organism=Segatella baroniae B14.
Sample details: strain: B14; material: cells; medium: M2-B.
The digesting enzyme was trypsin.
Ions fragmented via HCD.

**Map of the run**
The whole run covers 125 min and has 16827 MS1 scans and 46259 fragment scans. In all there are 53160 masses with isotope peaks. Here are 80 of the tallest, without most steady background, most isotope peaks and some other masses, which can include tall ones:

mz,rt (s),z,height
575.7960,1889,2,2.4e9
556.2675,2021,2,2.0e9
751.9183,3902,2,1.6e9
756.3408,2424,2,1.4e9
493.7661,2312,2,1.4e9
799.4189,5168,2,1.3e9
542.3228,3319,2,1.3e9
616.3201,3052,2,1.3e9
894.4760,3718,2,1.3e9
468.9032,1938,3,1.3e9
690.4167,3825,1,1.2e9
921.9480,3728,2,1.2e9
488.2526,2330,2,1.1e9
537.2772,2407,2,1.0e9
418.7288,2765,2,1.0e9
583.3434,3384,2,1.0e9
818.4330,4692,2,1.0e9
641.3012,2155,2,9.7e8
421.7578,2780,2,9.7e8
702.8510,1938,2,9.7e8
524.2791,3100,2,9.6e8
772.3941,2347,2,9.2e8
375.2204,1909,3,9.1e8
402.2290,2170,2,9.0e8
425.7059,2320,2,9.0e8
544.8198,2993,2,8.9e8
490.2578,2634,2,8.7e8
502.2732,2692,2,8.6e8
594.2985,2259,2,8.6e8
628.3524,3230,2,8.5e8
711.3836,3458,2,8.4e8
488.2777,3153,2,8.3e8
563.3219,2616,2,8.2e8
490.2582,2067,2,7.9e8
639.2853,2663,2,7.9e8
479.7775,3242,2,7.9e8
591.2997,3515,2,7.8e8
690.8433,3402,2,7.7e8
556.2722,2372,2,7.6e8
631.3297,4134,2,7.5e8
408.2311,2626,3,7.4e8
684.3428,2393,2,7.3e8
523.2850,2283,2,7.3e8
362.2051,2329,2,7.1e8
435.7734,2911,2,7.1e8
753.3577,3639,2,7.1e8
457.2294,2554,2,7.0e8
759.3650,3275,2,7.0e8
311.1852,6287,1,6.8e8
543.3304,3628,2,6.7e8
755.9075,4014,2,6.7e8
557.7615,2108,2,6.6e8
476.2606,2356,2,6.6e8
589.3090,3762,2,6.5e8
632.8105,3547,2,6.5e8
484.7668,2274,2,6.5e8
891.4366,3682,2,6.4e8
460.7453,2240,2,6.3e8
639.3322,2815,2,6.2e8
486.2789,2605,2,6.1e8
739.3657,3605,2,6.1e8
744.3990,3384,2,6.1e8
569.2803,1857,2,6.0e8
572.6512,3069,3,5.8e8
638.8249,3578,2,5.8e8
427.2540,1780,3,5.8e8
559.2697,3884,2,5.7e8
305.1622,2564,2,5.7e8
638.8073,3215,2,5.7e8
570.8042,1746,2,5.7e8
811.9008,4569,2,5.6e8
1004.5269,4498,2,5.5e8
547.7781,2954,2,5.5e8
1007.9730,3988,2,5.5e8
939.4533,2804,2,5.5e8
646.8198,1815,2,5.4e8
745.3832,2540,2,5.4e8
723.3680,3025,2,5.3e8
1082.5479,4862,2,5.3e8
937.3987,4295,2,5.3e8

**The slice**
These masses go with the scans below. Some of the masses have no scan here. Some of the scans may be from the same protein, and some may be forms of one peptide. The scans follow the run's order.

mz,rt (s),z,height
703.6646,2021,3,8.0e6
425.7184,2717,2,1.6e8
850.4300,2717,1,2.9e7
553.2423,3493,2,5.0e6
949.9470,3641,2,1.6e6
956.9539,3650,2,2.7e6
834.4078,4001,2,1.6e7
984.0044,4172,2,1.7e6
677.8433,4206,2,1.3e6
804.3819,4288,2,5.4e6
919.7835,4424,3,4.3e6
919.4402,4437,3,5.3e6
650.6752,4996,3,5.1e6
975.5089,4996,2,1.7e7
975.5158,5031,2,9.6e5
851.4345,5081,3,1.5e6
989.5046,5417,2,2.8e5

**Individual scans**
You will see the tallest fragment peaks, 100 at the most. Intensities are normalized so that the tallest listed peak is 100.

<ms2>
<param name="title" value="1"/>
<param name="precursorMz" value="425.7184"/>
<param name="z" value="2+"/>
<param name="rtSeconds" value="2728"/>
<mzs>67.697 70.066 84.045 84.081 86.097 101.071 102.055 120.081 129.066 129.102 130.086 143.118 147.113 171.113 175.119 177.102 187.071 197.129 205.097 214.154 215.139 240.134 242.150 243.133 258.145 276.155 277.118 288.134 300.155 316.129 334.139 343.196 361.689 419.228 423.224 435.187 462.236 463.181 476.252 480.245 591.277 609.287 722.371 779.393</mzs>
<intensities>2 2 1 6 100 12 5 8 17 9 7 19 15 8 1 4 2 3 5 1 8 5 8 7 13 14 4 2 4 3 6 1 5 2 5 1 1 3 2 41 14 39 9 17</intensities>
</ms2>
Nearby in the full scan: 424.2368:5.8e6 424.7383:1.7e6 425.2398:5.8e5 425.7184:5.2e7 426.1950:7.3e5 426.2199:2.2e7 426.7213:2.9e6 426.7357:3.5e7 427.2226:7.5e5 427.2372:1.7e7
Rank 1: AGLEGFEK (prob. 99%)
Source protein: Phosphoenolpyruvate carboxykinase (ATP) (pckA, D8DZS4, Segatella baroniae)
Matched peaks: 84.045 -> Imm-E-18 | 84.081 -> Imm-K-17 | 86.097 -> Imm-L/I | 101.071 -> a2 | 102.055 -> Imm-E | 120.081 -> Imm-F | 129.066 -> b2 | 129.102 -> y1-18 | 130.086 -> y1-17 | 143.118 -> int GL-28 | 147.113 -> y1 | 171.113 -> int GL | 177.102 -> int GF-28 | 187.071 -> int EG | 205.097 -> int GF | 214.154 -> a3 | 215.139 -> int LE-28 | 242.150 -> b3 | 243.133 -> int LE | 258.145 -> y2-18 | 276.155 -> y2 | 277.118 -> int FE | 300.155 -> int GLE | 316.129 -> int EGF-18 | 334.139 -> int EGF | 361.689 -> y6^2 | 423.224 -> y3 | 462.236 -> y4-18 | 463.181 -> int EGFE | 480.245 -> y4 | 591.277 -> y5-18 | 609.287 -> y5 | 722.371 -> y6 | 779.393 -> y7

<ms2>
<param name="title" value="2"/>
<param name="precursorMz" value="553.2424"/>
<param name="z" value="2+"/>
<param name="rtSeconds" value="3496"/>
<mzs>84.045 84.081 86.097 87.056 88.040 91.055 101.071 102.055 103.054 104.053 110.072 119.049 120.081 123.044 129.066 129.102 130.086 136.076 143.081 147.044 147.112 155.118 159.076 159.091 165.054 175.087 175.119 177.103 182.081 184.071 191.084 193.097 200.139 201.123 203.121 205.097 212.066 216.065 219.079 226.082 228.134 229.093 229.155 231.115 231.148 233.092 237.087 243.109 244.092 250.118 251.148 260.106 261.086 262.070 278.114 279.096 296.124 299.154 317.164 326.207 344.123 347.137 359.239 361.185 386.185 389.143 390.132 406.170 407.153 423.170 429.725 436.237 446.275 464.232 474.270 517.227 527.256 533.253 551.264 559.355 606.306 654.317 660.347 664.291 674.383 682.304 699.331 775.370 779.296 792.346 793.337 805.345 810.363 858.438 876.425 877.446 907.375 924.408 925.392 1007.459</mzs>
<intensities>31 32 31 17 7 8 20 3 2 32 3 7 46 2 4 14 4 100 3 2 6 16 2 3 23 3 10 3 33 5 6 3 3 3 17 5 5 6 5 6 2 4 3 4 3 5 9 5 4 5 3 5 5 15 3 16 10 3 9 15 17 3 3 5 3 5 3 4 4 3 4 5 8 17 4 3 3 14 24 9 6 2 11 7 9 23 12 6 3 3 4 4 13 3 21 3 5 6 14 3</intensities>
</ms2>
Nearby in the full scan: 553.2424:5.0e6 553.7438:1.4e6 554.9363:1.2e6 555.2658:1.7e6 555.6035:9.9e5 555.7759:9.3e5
Rank 1: KGMFSMQNY (prob. 99%)
Source protein: Phosphoenolpyruvate carboxykinase (ATP) (pckA, D8DZS4, Segatella baroniae)
Matched peaks: 84.045 -> Imm-Q-17 | 84.081 -> Imm-K-17 | 87.056 -> Imm-N | 101.071 -> Imm-Q | 104.053 -> Imm-M | 120.081 -> Imm-F | 136.076 -> Imm-Y | 182.081 -> y1 | 278.114 -> y2-18 | 279.096 -> y2-17 | 296.124 -> y2 | 299.154 -> b3-18 | 317.164 -> b3 | 347.137 -> int SMQ | 406.170 -> y3-18 | 407.153 -> y3-17 | 423.170 -> int GMFS | 436.237 -> a4 | 464.232 -> b4 | 533.253 -> b5-18 | 551.264 -> b5 | 664.291 -> b6-18 | 682.304 -> b6 | 792.346 -> b7-18 | 793.337 -> b7-17 | 810.363 -> b7 | 907.375 -> b8-17 | 924.408 -> b8

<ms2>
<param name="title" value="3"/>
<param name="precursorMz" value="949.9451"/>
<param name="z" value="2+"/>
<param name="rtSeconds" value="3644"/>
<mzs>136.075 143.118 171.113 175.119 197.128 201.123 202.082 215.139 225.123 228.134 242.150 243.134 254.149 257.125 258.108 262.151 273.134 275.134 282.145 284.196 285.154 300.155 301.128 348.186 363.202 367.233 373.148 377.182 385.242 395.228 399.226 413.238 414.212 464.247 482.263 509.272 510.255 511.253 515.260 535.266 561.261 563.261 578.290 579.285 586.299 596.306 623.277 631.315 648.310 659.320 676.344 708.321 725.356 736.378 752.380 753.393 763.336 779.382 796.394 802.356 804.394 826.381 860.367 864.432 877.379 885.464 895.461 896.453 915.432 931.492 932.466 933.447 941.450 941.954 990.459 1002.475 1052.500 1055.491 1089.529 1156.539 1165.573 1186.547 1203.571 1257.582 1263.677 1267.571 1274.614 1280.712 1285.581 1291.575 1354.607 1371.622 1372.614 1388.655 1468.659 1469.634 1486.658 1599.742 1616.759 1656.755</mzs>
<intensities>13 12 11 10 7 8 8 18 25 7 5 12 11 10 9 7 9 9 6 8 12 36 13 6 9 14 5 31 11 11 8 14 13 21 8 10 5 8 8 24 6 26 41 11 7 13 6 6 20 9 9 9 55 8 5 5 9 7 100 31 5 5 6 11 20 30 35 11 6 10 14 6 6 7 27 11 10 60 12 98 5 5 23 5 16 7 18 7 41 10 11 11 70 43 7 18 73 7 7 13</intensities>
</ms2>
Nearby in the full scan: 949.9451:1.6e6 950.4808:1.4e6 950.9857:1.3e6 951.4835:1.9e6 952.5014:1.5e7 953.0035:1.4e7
Rank 1: ELGLNSETC(cam)VAFNTTSR (prob. 99%)
Source protein: Phosphoenolpyruvate carboxykinase (ATP) (pckA, D8DZS4, Segatella baroniae)
Matched peaks: 175.119 -> y1 | 202.082 -> int NS | 215.139 -> a2 | 225.123 -> b2-18 | 228.134 -> int LN | 243.134 -> b2 | 262.151 -> y2 | 282.145 -> b3-18 | 285.154 -> int GLN | 300.155 -> b3 | 363.202 -> y3 | 385.242 -> a4 | 395.228 -> b4-18 | 413.238 -> b4 | 464.247 -> y4 | 509.272 -> b5-18 | 510.255 -> b5-17 | 561.261 -> y5-17 | 578.290 -> y5 | 596.306 -> b6-18 | 725.356 -> y6 | 796.394 -> y7 | 895.461 -> y8 | 1055.491 -> y9 | 1156.539 -> y10 | 1267.571 -> y11-18 | 1285.581 -> y11 | 1354.607 -> y12-18 | 1372.614 -> y12 | 1468.659 -> y13-18 | 1469.634 -> y13-17 | 1486.658 -> y13 | 1599.742 -> y14 | 1656.755 -> y15
Probable co-eluting peptide: IGIEVNANVLNDHYNSK/2 at m/z 950.48, with 171.113 -> b2 | 284.196 -> b3 | 348.186 -> y3 | 511.253 -> y4 | 648.310 -> y5 | 763.336 -> y6 | 877.379 -> y7 | 990.459 -> y8 | 1089.529 -> y9 | 1203.571 -> y10 | 1274.614 -> y11 | 1388.655 -> y12 | 1616.759 -> y14

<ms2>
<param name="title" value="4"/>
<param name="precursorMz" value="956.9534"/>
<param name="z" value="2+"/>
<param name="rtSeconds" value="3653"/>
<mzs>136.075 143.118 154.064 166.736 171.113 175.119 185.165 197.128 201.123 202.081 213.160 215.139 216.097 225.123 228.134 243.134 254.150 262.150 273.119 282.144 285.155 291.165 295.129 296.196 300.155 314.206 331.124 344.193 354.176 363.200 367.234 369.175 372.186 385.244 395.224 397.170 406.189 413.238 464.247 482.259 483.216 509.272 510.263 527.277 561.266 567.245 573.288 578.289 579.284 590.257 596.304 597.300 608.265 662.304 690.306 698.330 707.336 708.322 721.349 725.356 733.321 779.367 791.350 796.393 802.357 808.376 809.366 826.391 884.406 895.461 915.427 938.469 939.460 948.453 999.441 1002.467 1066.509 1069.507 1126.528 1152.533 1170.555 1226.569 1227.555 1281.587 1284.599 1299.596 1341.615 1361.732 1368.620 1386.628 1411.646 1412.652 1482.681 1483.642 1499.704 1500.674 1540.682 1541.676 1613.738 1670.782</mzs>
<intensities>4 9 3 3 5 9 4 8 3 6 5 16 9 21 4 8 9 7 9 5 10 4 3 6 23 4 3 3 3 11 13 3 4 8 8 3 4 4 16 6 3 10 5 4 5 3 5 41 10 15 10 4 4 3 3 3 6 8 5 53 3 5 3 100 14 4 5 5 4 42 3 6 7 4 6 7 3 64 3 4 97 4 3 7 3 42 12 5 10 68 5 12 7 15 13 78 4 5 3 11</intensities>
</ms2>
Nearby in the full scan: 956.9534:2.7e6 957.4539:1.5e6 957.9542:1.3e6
Compared with scan 3, this peptide measures about 14.02 Da heavier. Shared peaks include scan 3's y1, y2, y3, y4, y5, y6, y7 and y8. Moved by the same mass: scan 3's y9 to 1069.507, y10 to 1170.555, y11 to 1299.596, y12 to 1386.628, y13 to 1500.674.
Rank 1: ELGLNSETC(pam)VAFNTTSR (prob. 75%); or something else (prob. 25%)
Source protein: Phosphoenolpyruvate carboxykinase (ATP) (pckA, D8DZS4, Segatella baroniae), if the peptide is right
Matched peaks: 143.118 -> int LG-28 | 171.113 -> int LG | 175.119 -> y1 | 202.081 -> int NS | 215.139 -> a2 | 216.097 -> int NT | 225.123 -> b2-18 | 228.134 -> int LN | 243.134 -> b2 | 262.150 -> y2 | 282.144 -> b3-18 | 285.155 -> int GLN | 300.155 -> b3 | 331.124 -> int NSE | 363.200 -> y3 | 372.186 -> int GLNS | 385.244 -> a4 | 395.224 -> b4-18 | 413.238 -> b4 | 464.247 -> y4 | 509.272 -> b5-18 | 527.277 -> b5 | 561.266 -> y5-17 | 578.289 -> y5 | 596.304 -> b6-18 | 725.356 -> y6 | 779.367 -> y7-17 | 796.393 -> y7 | 826.391 -> b8-18 | 895.461 -> y8 | 1069.507 -> y9 | 1170.555 -> y10 | 1281.587 -> y11-18 | 1299.596 -> y11 | 1368.620 -> y12-18 | 1386.628 -> y12 | 1483.642 -> y13-17 | 1500.674 -> y13 | 1670.782 -> y15

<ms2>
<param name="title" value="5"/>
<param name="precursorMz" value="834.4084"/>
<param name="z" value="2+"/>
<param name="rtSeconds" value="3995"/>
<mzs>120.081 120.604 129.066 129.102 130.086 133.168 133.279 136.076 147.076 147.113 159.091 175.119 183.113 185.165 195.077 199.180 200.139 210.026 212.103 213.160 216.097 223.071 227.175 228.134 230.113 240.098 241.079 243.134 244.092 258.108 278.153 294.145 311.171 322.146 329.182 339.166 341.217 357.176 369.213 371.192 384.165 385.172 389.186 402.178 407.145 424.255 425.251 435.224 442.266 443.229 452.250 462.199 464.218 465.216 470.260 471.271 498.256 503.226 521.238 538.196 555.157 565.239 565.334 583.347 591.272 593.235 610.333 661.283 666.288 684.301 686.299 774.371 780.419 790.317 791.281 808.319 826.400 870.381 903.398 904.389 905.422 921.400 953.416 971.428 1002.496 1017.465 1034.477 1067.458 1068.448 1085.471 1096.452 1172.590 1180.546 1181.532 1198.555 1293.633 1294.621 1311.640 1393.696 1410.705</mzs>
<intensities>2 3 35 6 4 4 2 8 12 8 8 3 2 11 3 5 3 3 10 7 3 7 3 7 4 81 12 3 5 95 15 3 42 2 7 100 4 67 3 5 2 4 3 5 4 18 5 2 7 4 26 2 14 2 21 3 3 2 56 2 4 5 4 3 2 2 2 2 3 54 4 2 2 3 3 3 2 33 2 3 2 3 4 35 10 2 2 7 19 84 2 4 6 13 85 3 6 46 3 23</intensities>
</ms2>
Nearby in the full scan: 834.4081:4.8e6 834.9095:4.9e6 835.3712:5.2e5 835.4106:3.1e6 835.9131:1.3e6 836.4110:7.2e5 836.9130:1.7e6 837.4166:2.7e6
Rank 1: EQVIINTWYGGEMK (prob. 99%)
Source protein: Phosphoenolpyruvate carboxykinase (ATP) (pckA, D8DZS4, Segatella baroniae)
Matched peaks: 129.102 -> y1-18 | 130.086 -> y1-17 | 136.076 -> Imm-Y | 147.113 -> y1 | 159.091 -> Imm-W | 185.165 -> int VI-28 | 199.180 -> int II-28 | 200.139 -> int QV-28 | 213.160 -> int VI | 216.097 -> int NT | 227.175 -> int II | 228.134 -> int QV | 230.113 -> a2 | 240.098 -> b2-18 | 241.079 -> b2-17 | 244.092 -> int GGE | 258.108 -> b2 | 278.153 -> y2 | 329.182 -> a3 | 339.166 -> b3-18 | 341.217 -> int QVI | 357.176 -> b3 | 384.165 -> int NTW-18 | 389.186 -> y3-18 | 402.178 -> int NTW | 442.266 -> a4 | 452.250 -> b4-18 | 464.218 -> y4 | 470.260 -> b4 | 503.226 -> y5-18 | 521.238 -> y5 | 565.239 -> int NTWY | 565.334 -> b5-18 | 583.347 -> b5 | 591.272 -> y10-17^2 | 666.288 -> y6-18 | 684.301 -> y6 | 780.419 -> b7-18 | 870.381 -> y7 | 953.416 -> y8-18 | 971.428 -> y8 | 1067.458 -> y9-18 | 1068.448 -> y9-17 | 1085.471 -> y9 | 1180.546 -> y10-18 | 1181.532 -> y10-17 | 1198.555 -> y10 | 1293.633 -> y11-18 | 1294.621 -> y11-17 | 1311.640 -> y11 | 1410.705 -> y12

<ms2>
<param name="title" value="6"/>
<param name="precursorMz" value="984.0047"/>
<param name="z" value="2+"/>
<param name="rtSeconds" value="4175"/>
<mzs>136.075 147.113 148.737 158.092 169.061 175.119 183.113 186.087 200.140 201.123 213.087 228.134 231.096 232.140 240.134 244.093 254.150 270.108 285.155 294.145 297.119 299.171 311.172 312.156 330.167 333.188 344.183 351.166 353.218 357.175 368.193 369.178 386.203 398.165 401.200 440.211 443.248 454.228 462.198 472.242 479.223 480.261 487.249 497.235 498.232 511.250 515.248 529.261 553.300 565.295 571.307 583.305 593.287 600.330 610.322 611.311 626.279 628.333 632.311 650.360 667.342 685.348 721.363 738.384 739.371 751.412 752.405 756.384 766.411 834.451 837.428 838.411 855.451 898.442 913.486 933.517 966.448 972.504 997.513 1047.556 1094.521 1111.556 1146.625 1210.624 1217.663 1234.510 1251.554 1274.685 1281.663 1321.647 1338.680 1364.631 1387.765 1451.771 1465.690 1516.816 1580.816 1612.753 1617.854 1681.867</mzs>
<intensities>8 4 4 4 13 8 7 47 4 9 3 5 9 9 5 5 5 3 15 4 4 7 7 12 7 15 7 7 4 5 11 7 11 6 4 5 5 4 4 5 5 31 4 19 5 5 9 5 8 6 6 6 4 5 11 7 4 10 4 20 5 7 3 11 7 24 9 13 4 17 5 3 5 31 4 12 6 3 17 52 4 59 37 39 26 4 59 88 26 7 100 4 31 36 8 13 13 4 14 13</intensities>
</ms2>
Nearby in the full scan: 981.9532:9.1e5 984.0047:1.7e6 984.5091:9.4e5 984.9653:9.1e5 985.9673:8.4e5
Rank 1: GQVTELGAVNVM(ox)TGIFTGR selected as M+1 (prob. 99%)
Source protein: Phosphoenolpyruvate carboxykinase (ATP) (pckA, D8DZS4, Segatella baroniae)
Matched peaks: 158.092 -> a2 | 169.061 -> b2-17 | 175.119 -> y1 | 183.113 -> int VT-18 | 186.087 -> b2 | 200.140 -> int QV-28 | 201.123 -> int VT | 213.087 -> int TE-18 | 228.134 -> int QV | 231.096 -> int TE | 232.140 -> y2 | 285.155 -> b3 | 312.156 -> int VTE-18 | 330.167 -> int VTE | 333.188 -> y3 | 344.183 -> int TEL | 368.193 -> b4-18 | 369.178 -> b4-17 | 386.203 -> b4 | 401.200 -> int TELG | 443.248 -> int VTEL | 462.198 -> int NVM(ox)T | 480.261 -> y4 | 487.249 -> a5 | 497.235 -> b5-18 | 515.248 -> b5 | 610.322 -> b6-18 | 611.311 -> b6-17 | 628.333 -> b6 | 650.360 -> y6 | 667.342 -> b7-18 | 685.348 -> b7 | 738.384 -> b8-18 | 739.371 -> b8-17 | 751.412 -> y7 | 756.384 -> b8 | 834.451 -> y8-64 | 855.451 -> b9 | 898.442 -> y8 | 933.517 -> y9-64 | 997.513 -> y9 | 1047.556 -> y10-64 | 1094.521 -> y10-17 | 1111.556 -> y10 | 1146.625 -> y11-64 | 1210.624 -> y11 | 1217.663 -> y12-64 | 1274.685 -> y13-64 | 1281.663 -> y12 | 1321.647 -> y13-17 | 1338.680 -> y13 | 1387.765 -> y14-64 | 1451.771 -> y14 | 1516.816 -> y15-64 | 1580.816 -> y15 | 1617.854 -> y16-64 | 1681.867 -> y16

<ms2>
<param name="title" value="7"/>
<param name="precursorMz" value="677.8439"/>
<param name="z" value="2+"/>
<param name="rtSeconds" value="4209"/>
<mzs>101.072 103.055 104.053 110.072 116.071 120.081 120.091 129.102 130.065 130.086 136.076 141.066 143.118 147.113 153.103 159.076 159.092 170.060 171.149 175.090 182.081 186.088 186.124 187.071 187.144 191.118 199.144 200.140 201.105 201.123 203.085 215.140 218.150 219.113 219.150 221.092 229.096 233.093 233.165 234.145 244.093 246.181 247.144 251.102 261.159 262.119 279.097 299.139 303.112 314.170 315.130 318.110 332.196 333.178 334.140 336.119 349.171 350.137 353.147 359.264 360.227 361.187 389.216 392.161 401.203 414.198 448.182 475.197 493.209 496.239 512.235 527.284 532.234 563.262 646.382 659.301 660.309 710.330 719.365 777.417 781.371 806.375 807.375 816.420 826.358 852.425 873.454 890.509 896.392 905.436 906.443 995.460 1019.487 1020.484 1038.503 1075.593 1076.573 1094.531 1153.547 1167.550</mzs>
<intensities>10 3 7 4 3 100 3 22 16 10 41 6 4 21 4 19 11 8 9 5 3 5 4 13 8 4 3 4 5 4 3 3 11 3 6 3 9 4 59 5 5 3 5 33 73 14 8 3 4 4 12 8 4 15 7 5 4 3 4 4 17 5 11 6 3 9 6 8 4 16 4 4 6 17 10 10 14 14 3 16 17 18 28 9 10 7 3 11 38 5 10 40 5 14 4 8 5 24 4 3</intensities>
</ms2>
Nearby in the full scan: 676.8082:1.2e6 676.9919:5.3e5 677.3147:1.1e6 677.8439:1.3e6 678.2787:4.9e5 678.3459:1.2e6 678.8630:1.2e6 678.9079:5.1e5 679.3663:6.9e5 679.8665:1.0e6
Rank 1: LFVVDAFC(pam)GANK (prob. 85%); or something else (prob. 15%)
Source protein: Phosphoenolpyruvate carboxykinase (ATP) (pckA, D8DZS4, Segatella baroniae)
Matched peaks: 120.081 -> Imm-F | 129.102 -> y1-18 | 130.086 -> y1-17 | 147.113 -> y1 | 233.165 -> a2 | 261.159 -> b2 | 303.112 -> int C(pam)GA | 314.170 -> int VVD | 332.196 -> y3 | 334.140 -> int DAF | 360.227 -> b3 | 389.216 -> y4 | 563.262 -> y5 | 710.330 -> y6 | 781.371 -> y7 | 896.392 -> y8 | 995.460 -> y9 | 1094.531 -> b10

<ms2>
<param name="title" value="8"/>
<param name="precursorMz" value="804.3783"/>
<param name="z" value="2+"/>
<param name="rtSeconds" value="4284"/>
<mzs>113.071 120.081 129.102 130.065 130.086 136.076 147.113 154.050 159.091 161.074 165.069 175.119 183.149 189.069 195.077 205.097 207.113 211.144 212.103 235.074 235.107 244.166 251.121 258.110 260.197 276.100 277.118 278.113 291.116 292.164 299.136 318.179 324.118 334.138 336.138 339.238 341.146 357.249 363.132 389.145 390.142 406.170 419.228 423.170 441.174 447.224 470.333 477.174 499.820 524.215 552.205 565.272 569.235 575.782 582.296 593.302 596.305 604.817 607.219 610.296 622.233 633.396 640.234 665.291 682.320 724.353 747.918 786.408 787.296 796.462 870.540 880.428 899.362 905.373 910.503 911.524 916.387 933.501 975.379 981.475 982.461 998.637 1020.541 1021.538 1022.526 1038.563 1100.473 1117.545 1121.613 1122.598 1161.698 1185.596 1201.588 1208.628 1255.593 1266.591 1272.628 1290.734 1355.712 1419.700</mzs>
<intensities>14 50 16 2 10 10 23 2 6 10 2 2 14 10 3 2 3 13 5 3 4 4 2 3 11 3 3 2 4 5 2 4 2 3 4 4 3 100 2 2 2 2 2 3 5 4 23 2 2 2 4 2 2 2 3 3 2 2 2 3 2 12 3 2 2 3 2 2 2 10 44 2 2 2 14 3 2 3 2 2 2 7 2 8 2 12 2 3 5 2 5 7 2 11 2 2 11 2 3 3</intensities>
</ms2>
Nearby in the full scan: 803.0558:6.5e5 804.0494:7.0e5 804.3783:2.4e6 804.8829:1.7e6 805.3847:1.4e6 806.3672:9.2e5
Rank 1: GMFSM(ox)QNYYLPLK (prob. 90%)
Source protein: Phosphoenolpyruvate carboxykinase (ATP) (pckA, D8DZS4, Segatella baroniae)
Matched peaks: 120.081 -> Imm-F | 129.102 -> y1-18 | 130.086 -> y1-17 | 136.076 -> Imm-Y | 147.113 -> y1 | 161.074 -> a2 | 183.149 -> int LP-28 | 189.069 -> b2 | 207.113 -> int FS-28 | 211.144 -> int LP | 235.074 -> int SM(ox) | 235.107 -> int FS | 260.197 -> y2 | 276.100 -> int M(ox)Q | 278.113 -> int NY | 336.138 -> b3 | 339.238 -> y3-18 | 357.249 -> y3 | 363.132 -> int SM(ox)Q | 390.142 -> int M(ox)QN | 406.170 -> int QNY | 423.170 -> b4 | 441.174 -> int NYY | 470.333 -> y4 | 477.174 -> int SM(ox)QN | 569.235 -> int QNYY | 593.302 -> y9^2 | 633.396 -> y5 | 796.462 -> y6 | 910.503 -> y7 | 1021.538 -> y8-17 | 1038.563 -> y8 | 1185.596 -> y9 | 1208.628 -> y10-64 | 1255.593 -> y10-17 | 1272.628 -> y10 | 1419.700 -> y11

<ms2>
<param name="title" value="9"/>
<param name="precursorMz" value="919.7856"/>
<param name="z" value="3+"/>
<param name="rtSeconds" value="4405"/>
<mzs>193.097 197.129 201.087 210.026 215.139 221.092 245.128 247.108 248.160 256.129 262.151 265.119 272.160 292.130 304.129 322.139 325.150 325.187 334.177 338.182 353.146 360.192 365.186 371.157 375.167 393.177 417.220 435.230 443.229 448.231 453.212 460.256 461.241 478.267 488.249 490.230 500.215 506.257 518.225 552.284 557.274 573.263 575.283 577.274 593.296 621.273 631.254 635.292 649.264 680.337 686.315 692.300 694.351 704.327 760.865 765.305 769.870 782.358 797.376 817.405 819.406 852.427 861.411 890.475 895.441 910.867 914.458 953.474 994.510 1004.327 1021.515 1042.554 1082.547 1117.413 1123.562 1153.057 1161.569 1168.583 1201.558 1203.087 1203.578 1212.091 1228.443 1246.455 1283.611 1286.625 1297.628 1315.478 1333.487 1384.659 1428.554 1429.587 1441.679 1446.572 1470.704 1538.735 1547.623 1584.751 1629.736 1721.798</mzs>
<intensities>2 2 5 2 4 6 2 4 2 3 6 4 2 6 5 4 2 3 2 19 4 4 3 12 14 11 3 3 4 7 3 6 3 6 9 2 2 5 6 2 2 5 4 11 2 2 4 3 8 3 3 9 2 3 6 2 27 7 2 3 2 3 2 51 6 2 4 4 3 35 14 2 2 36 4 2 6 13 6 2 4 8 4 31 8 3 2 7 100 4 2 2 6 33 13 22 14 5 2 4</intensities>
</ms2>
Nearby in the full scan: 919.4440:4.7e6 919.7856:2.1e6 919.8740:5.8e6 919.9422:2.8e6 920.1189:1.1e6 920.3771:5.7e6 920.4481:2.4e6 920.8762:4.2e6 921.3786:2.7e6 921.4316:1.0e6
Rank 1: YGITGTTEVLHNPSYEVLFEEETK selected as M+1 (prob. 90%)
Source protein: Phosphoenolpyruvate carboxykinase (ATP) (pckA, D8DZS4, Segatella baroniae)
Matched peaks: 193.097 -> a2 | 221.092 -> b2 | 248.160 -> y2 | 334.177 -> b3 | 417.220 -> b4-18 | 435.230 -> b4 | 448.231 -> y7^2 | 506.257 -> y4 | 575.283 -> b6-18 | 593.296 -> b6 | 635.292 -> y5 | 694.351 -> b7 | 782.358 -> y6 | 817.405 -> b15^2 | 861.411 -> y14^2 | 895.441 -> y7 | 994.510 -> y8 | 1082.547 -> y18^2 | 1123.562 -> y9 | 1153.057 -> y20-17^2 | 1161.569 -> y20^2 | 1203.087 -> y21-18^2 | 1203.578 -> y21-17^2 | 1212.091 -> y21^2 | 1286.625 -> b12 | 1470.704 -> b14 | 1584.751 -> y13 | 1721.798 -> y14

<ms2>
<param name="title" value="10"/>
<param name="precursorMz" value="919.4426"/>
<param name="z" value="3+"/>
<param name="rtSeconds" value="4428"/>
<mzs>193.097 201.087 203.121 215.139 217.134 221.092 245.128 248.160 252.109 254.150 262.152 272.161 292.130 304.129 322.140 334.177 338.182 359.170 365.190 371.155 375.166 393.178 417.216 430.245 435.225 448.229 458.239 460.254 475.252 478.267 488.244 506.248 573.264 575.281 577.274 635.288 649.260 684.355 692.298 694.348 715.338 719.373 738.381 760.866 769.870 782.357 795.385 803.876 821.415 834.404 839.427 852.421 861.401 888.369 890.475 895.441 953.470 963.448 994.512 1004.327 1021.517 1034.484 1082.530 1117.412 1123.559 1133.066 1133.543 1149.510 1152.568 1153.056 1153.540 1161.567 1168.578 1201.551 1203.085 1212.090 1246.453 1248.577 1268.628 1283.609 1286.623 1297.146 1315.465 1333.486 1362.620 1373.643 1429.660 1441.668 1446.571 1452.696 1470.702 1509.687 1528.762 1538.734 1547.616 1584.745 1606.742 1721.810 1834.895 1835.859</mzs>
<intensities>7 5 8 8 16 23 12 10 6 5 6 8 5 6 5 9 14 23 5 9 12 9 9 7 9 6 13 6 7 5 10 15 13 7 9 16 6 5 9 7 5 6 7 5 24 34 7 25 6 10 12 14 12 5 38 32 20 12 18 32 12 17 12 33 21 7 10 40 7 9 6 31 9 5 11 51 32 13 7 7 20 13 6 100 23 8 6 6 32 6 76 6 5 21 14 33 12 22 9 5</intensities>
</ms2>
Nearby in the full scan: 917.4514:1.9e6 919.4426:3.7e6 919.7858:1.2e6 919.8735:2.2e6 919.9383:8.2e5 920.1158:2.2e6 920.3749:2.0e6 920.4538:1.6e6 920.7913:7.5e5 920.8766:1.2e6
Rank 1: YGITGTTEVLHNPSYEVLFEEETK (prob. 90%)
Source protein: Phosphoenolpyruvate carboxykinase (ATP) (pckA, D8DZS4, Segatella baroniae)
Matched peaks: 193.097 -> a2 | 221.092 -> b2 | 248.160 -> y2 | 254.150 -> int GIT-18 | 272.161 -> int GIT | 334.177 -> b3 | 417.216 -> b4-18 | 435.225 -> b4 | 448.229 -> y7^2 | 488.244 -> y4-18 | 506.248 -> y4 | 575.281 -> b6-18 | 635.288 -> y5 | 694.348 -> b7 | 782.357 -> y6 | 861.401 -> y14^2 | 895.441 -> y7 | 994.512 -> y8 | 1082.530 -> y18^2 | 1123.559 -> y9 | 1133.066 -> y19^2 | 1152.568 -> y20-18^2 | 1153.056 -> y20-17^2 | 1161.567 -> y20^2 | 1203.085 -> y21-18^2 | 1212.090 -> y21^2 | 1268.628 -> y22^2 | 1286.623 -> b12 | 1297.146 -> y23^2 | 1373.643 -> y11 | 1452.696 -> b14-18 | 1584.745 -> y13 | 1721.810 -> y14 | 1834.895 -> y15
Probable co-eluting peptide: MVPFNVDAEDMIQEAK/2 at m/z 918.93, with 475.252 -> y4 | 719.373 -> y6 | 834.404 -> y7 | 963.448 -> y8 | 1034.484 -> y9 | 1149.510 -> y10 | 1248.577 -> y11 | 1362.620 -> b12 | 1509.687 -> y13 | 1606.742 -> y14

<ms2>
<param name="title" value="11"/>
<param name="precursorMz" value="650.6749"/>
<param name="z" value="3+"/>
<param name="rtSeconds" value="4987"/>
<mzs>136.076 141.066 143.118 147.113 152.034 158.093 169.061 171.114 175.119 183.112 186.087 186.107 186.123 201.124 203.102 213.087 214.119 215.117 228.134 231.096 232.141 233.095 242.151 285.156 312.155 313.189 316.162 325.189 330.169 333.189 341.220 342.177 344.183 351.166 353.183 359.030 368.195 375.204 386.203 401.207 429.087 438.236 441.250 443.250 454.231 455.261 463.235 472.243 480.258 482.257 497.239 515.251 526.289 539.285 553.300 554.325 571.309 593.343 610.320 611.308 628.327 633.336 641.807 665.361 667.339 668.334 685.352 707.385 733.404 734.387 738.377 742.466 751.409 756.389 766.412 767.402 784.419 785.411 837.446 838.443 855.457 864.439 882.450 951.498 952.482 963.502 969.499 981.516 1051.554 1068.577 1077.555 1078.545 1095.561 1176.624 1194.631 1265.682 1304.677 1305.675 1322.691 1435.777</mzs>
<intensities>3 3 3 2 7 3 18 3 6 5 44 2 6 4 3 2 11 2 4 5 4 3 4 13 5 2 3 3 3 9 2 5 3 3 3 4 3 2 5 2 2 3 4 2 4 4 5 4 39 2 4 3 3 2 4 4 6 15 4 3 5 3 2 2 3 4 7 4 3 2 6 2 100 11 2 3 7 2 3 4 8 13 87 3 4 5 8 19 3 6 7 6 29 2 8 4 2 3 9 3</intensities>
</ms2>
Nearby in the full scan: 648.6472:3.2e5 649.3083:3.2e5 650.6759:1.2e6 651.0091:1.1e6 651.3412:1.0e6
Rank 1: GQVTELGAVNVMTGIFTGR (prob. 99%)
Source protein: Phosphoenolpyruvate carboxykinase (ATP) (pckA, D8DZS4, Segatella baroniae)
Matched peaks: 143.118 -> int LG-28 | 158.093 -> a2 | 169.061 -> b2-17 | 171.114 -> int LG | 175.119 -> y1 | 183.112 -> int VT-18 | 186.087 -> b2 | 186.123 -> int VN-28 | 201.124 -> int VT | 203.102 -> int TE-28 | 213.087 -> int TE-18 | 214.119 -> int VN | 215.117 -> y2-17 | 228.134 -> int QV | 231.096 -> int TE | 232.141 -> y2 | 233.095 -> int MT | 242.151 -> int LGA | 285.156 -> b3 | 312.155 -> int VTE-18 | 313.189 -> int VNV | 316.162 -> y3-17 | 330.169 -> int VTE | 333.189 -> y3 | 341.220 -> int LGAV | 342.177 -> int GAVN | 344.183 -> int TEL | 368.195 -> b4-18 | 386.203 -> b4 | 401.207 -> int TELG | 443.250 -> int VTEL | 463.235 -> y4-17 | 480.258 -> y4 | 482.257 -> y9-18^2 | 497.239 -> b5-18 | 515.251 -> b5 | 539.285 -> y10-18^2 | 593.343 -> y5 | 610.320 -> b6-18 | 611.308 -> b6-17 | 628.327 -> b6 | 633.336 -> y12^2 | 667.339 -> b7-18 | 685.352 -> b7 | 733.404 -> y7-18 | 734.387 -> y7-17 | 738.377 -> b8-18 | 751.409 -> y7 | 756.389 -> b8 | 837.446 -> b9-18 | 855.457 -> b9 | 864.439 -> y8-18 | 882.450 -> y8 | 951.498 -> b10-18 | 952.482 -> b10-17 | 963.502 -> y9-18 | 969.499 -> b10 | 981.516 -> y9 | 1068.577 -> b11 | 1077.555 -> y10-18 | 1078.545 -> y10-17 | 1095.561 -> y10 | 1176.624 -> y11-18 | 1194.631 -> y11 | 1304.677 -> y13-18 | 1305.675 -> y13-18 13C | 1322.691 -> y13 | 1435.777 -> y14

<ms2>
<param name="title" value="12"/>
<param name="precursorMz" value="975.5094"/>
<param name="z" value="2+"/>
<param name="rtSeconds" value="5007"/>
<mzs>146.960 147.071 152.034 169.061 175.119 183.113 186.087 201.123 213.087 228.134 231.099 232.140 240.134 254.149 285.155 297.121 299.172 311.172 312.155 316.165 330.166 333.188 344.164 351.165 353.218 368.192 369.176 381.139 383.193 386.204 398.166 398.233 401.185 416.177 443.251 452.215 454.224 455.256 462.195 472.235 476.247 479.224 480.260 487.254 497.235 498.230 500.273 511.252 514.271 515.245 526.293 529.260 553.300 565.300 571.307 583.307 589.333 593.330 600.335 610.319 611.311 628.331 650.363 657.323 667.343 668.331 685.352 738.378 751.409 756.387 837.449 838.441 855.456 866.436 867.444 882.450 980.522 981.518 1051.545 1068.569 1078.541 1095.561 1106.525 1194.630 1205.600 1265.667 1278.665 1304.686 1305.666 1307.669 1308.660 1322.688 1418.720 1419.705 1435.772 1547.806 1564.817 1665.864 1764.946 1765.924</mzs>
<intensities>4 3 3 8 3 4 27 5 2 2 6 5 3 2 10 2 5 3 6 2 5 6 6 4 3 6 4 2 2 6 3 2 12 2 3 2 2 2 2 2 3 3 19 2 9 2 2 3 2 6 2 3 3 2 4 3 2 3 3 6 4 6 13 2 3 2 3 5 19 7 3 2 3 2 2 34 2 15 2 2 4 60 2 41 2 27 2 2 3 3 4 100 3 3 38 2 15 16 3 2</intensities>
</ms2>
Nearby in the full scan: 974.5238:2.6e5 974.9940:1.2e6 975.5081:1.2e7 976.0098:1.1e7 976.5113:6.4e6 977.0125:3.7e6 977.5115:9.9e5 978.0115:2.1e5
Same neutral mass as scan 11, in a different charge state and at about the same time. The peaks in common include scan 11's y4, y7, y8, y9, y10, y11, y13 and y14.
Rank 1: GQVTELGAVNVMTGIFTGR (prob. 99%)
Source protein: Phosphoenolpyruvate carboxykinase (ATP) (pckA, D8DZS4, Segatella baroniae)
Matched peaks: 169.061 -> b2-17 | 175.119 -> y1 | 183.113 -> int VT-18 | 186.087 -> b2 | 201.123 -> int VT | 213.087 -> int TE-18 | 228.134 -> int QV | 231.099 -> int TE | 232.140 -> y2 | 285.155 -> b3 | 312.155 -> int VTE-18 | 316.165 -> y3-17 | 330.166 -> int VTE | 333.188 -> y3 | 368.192 -> b4-18 | 369.176 -> b4-17 | 386.204 -> b4 | 443.251 -> int VTEL | 480.260 -> y4 | 487.254 -> a5 | 497.235 -> b5-18 | 515.245 -> b5 | 600.335 -> a6 | 610.319 -> b6-18 | 628.331 -> b6 | 650.363 -> y6 | 667.343 -> b7-18 | 668.331 -> b7-17 | 685.352 -> b7 | 738.378 -> b8-18 | 751.409 -> y7 | 756.387 -> b8 | 837.449 -> b9-18 | 855.456 -> b9 | 882.450 -> y8 | 981.518 -> y9 | 1051.545 -> b11-17 | 1068.569 -> b11 | 1078.541 -> y10-17 | 1095.561 -> y10 | 1194.630 -> y11 | 1265.667 -> y12 | 1304.686 -> y13-18 | 1305.666 -> y13-17 | 1322.688 -> y13 | 1435.772 -> y14 | 1564.817 -> y15 | 1665.864 -> y16 | 1764.946 -> y17

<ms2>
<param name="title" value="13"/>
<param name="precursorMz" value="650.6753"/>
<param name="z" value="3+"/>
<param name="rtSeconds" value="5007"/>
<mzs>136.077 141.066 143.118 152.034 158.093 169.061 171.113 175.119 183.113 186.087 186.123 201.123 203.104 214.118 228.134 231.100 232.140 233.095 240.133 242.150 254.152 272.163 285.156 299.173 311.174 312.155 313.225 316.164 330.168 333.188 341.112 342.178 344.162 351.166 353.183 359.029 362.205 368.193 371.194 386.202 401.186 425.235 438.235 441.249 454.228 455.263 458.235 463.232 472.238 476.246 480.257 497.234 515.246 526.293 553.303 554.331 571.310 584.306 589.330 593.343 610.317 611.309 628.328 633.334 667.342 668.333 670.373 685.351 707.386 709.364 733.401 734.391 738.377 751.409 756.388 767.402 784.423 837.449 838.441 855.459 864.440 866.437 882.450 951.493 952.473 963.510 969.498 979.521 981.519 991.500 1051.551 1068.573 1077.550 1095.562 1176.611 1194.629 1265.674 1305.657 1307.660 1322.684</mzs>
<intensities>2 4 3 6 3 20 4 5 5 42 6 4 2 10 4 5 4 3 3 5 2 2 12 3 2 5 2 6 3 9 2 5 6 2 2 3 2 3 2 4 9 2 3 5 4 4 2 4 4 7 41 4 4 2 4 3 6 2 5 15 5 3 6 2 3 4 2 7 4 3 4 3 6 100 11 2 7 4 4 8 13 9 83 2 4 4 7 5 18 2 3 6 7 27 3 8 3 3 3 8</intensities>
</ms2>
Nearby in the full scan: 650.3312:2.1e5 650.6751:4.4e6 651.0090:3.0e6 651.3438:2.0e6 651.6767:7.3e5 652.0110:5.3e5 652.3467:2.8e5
The same neutral mass as scan 12, at another charge and at about the same time. The peaks in common include that scan's y4, y7, y8, y9, y10, y11, y12 and y13.
Rank 1: GQVTELGAVNVMTGIFTGR (prob. 99%)
Source protein: Phosphoenolpyruvate carboxykinase (ATP) (pckA, D8DZS4, Segatella baroniae)
Matched peaks: 143.118 -> int LG-28 | 158.093 -> a2 | 169.061 -> b2-17 | 171.113 -> int LG | 175.119 -> y1 | 183.113 -> int VT-18 | 186.087 -> b2 | 186.123 -> int VN-28 | 201.123 -> int VT | 214.118 -> int VN | 228.134 -> int QV | 232.140 -> y2 | 233.095 -> int MT | 242.150 -> int LGA | 285.156 -> b3 | 312.155 -> int VTE-18 | 316.164 -> y3-17 | 330.168 -> int VTE | 333.188 -> y3 | 342.178 -> int GAVN | 362.205 -> int IFT | 368.193 -> b4-18 | 371.194 -> int ELGA | 386.202 -> b4 | 463.232 -> y4-17 | 480.257 -> y4 | 497.234 -> b5-18 | 515.246 -> b5 | 593.343 -> y5 | 610.317 -> b6-18 | 611.309 -> b6-17 | 628.328 -> b6 | 633.334 -> y12^2 | 667.342 -> b7-18 | 685.351 -> b7 | 733.401 -> y7-18 | 738.377 -> b8-18 | 751.409 -> y7 | 756.388 -> b8 | 837.449 -> b9-18 | 855.459 -> b9 | 864.440 -> y8-18 | 882.450 -> y8 | 951.493 -> b10-18 | 952.473 -> b10-17 | 963.510 -> y9-18 | 969.498 -> b10 | 981.519 -> y9 | 1051.551 -> b11-17 | 1068.573 -> b11 | 1077.550 -> y10-18 | 1095.562 -> y10 | 1176.611 -> y11-18 | 1194.629 -> y11 | 1265.674 -> y12 | 1305.657 -> y13-17 | 1322.684 -> y13

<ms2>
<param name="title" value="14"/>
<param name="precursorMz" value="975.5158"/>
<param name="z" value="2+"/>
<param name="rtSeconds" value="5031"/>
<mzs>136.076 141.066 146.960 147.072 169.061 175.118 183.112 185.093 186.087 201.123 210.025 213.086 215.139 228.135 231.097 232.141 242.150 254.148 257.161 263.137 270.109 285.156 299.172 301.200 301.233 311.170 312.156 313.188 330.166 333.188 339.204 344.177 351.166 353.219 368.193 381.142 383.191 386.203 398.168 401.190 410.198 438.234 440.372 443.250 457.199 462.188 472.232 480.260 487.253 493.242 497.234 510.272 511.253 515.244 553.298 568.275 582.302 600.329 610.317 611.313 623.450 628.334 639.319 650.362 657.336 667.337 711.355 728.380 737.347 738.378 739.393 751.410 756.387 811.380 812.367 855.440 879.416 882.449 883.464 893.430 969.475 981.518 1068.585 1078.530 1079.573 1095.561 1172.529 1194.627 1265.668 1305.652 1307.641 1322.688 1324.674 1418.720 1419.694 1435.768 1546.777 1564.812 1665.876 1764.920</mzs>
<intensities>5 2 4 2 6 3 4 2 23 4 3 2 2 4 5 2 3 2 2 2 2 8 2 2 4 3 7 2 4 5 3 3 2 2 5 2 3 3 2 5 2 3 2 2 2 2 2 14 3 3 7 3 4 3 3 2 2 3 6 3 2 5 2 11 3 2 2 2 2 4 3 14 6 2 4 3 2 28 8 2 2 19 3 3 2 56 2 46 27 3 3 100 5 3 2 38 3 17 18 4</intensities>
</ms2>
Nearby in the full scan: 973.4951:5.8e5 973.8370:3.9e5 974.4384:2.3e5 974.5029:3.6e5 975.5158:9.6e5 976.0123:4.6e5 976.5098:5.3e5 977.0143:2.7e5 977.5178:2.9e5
The same precursor as scan 12 and at about the same time. The peaks in common include scan 12's y10, y11, y12, y13, y14, y15, y16 and y17.
Rank 1: GQVTELGAVNVMTGIFTGR (prob. 90%)
Source protein: Phosphoenolpyruvate carboxykinase (ATP) (pckA, D8DZS4, Segatella baroniae)
Matched peaks: 169.061 -> b2-17 | 175.118 -> y1 | 183.112 -> int VT-18 | 186.087 -> b2 | 201.123 -> int VT | 213.086 -> int TE-18 | 228.135 -> int QV | 231.097 -> int TE | 232.141 -> y2 | 242.150 -> int LGA | 257.161 -> a3 | 285.156 -> b3 | 312.156 -> int VTE-18 | 313.188 -> int VNV | 330.166 -> int VTE | 333.188 -> y3 | 368.193 -> b4-18 | 386.203 -> b4 | 443.250 -> int VTEL | 480.260 -> y4 | 487.253 -> a5 | 497.234 -> b5-18 | 515.244 -> b5 | 610.317 -> b6-18 | 628.334 -> b6 | 650.362 -> y6 | 667.337 -> b7-18 | 738.378 -> b8-18 | 751.410 -> y7 | 756.387 -> b8 | 882.449 -> y8 | 981.518 -> y9 | 1078.530 -> y10-17 | 1095.561 -> y10 | 1194.627 -> y11 | 1265.668 -> y12 | 1305.652 -> y13-17 | 1322.688 -> y13 | 1435.768 -> y14 | 1564.812 -> y15 | 1665.876 -> y16 | 1764.920 -> y17

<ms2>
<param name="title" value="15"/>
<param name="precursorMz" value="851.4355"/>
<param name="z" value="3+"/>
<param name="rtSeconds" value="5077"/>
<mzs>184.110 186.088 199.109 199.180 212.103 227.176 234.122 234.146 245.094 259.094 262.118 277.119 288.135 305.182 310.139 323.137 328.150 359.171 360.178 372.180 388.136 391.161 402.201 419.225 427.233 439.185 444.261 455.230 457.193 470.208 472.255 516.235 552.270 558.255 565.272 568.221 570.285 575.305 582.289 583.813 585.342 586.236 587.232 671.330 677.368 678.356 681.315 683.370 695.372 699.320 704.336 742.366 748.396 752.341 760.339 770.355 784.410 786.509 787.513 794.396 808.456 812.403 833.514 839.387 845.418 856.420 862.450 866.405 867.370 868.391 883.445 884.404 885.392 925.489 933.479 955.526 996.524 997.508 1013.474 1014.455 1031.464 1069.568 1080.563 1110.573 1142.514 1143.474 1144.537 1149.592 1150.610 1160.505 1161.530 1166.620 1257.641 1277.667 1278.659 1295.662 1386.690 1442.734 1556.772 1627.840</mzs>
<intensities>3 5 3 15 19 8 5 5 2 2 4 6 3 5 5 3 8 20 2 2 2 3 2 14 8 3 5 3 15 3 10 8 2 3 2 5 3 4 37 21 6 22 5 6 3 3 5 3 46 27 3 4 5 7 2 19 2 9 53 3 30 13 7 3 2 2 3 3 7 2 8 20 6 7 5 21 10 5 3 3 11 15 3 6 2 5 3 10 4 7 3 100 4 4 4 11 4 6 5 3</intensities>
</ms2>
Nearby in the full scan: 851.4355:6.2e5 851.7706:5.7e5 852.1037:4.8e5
Rank 1: ILPTEEELANFEPNFIIYNASK (prob. 99%)
Source protein: Phosphoenolpyruvate carboxykinase (ATP) (pckA, D8DZS4, Segatella baroniae)
Matched peaks: 184.110 -> int PN-28 | 186.088 -> int AN | 199.109 -> int PT | 199.180 -> a2 | 212.103 -> int PN | 227.176 -> b2 | 234.122 -> int NF-28 | 234.146 -> y2 | 259.094 -> int EE | 262.118 -> int NF | 277.119 -> int FE | 305.182 -> y3 | 310.139 -> int PTE-18 | 328.150 -> int PTE | 359.171 -> int PNF | 372.180 -> int EEL | 388.136 -> int EEE | 391.161 -> int NFE | 402.201 -> y4-17 | 419.225 -> y4 | 457.193 -> int PTEE | 472.255 -> int PNFI | 575.305 -> y10-17^2 | 582.289 -> y5 | 583.813 -> y10^2 | 585.342 -> int PNFII | 586.236 -> int PTEEE | 677.368 -> y6-18 | 695.372 -> y6 | 699.320 -> int PTEEEL | 784.410 -> a7 | 794.396 -> b7-18 | 808.456 -> y7 | 812.403 -> b7 | 925.489 -> b8 | 955.526 -> y8 | 996.524 -> b9 | 1069.568 -> y9 | 1110.573 -> b10 | 1149.592 -> y10-17 | 1166.620 -> y10 | 1257.641 -> b11 | 1295.662 -> y11 | 1386.690 -> b12 | 1442.734 -> y12 | 1556.772 -> y13

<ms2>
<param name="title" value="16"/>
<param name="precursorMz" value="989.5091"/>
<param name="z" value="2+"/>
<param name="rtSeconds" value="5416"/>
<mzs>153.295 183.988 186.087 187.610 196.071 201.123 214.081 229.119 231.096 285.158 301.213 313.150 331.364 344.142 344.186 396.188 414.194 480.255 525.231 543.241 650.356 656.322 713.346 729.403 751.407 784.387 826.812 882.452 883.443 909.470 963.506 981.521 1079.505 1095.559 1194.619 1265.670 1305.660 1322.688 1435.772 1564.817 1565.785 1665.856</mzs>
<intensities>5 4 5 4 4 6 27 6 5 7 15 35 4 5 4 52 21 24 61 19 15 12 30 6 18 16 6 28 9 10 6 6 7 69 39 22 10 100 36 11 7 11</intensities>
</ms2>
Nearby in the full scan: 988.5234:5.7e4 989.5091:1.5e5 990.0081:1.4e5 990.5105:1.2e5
Compared with scan 14, the neutral mass is about 27.99 Da heavier. Shared peaks include scan 14's y9, y10, y11, y12, y13, y14, y15 and y16. Moved by the same mass: scan 14's b2 to 214.081, b3 to 313.150, b4 to 414.194, b5 to 543.241, b6 to 656.322.
Rank 1: (fo)-GQVTELGAVNVMTGIFTGR (prob. 90%)
Source protein: Phosphoenolpyruvate carboxykinase (ATP) (pckA, D8DZS4, Segatella baroniae)
Matched peaks: 186.087 -> a2 | 196.071 -> b2-18 | 201.123 -> int VT | 214.081 -> b2 | 231.096 -> int TE | 285.158 -> a3 | 313.150 -> b3 | 396.188 -> b4-18 | 414.194 -> b4 | 480.255 -> y4 | 525.231 -> b5-18 | 543.241 -> b5 | 650.356 -> y6 | 656.322 -> b6 | 713.346 -> b7 | 751.407 -> y7 | 784.387 -> b8 | 882.452 -> y8 | 883.443 -> b9 | 963.506 -> y9-18 | 981.521 -> y9 | 1095.559 -> y10 | 1194.619 -> y11 | 1265.670 -> y12 | 1305.660 -> y13-17 | 1322.688 -> y13 | 1435.772 -> y14 | 1564.817 -> y15 | 1665.856 -> y16

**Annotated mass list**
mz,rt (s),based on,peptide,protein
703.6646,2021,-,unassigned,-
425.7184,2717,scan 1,AGLEGFEK,pckA
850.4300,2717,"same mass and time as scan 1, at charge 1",AGLEGFEK,pckA
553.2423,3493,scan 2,KGMFSMQNY,pckA
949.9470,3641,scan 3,ELGLNSETC(cam)VAFNTTSR,pckA
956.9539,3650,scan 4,ELGLNSETC(pam)VAFNTTSR (uncertain),"pckA, if the peptide is right"
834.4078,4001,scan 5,EQVIINTWYGGEMK,pckA
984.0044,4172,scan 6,GQVTELGAVNVM(ox)TGIFTGR selected as M+1,pckA
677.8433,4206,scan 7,LFVVDAFC(pam)GANK,pckA
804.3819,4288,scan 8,GMFSM(ox)QNYYLPLK,pckA
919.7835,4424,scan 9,YGITGTTEVLHNPSYEVLFEEETK selected as M+1,pckA
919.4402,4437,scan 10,YGITGTTEVLHNPSYEVLFEEETK,pckA
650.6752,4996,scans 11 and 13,GQVTELGAVNVMTGIFTGR,pckA
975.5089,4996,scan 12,GQVTELGAVNVMTGIFTGR,pckA
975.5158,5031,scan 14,GQVTELGAVNVMTGIFTGR,pckA
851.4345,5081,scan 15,ILPTEEELANFEPNFIIYNASK,pckA
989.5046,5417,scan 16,(fo)-GQVTELGAVNVMTGIFTGR,pckA

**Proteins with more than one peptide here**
- Scans 1, 2, 3, 5, 6, 7, 8, 9, 10, 11, 12, 13, 14, 15 and 16: 9 peptides of Phosphoenolpyruvate carboxykinase (ATP) (pckA, D8DZS4, Segatella baroniae). These scans cover residues 12-62, 114-125, 149-170 and 178-222 of its 536 residues. Scan 4 may belong here too.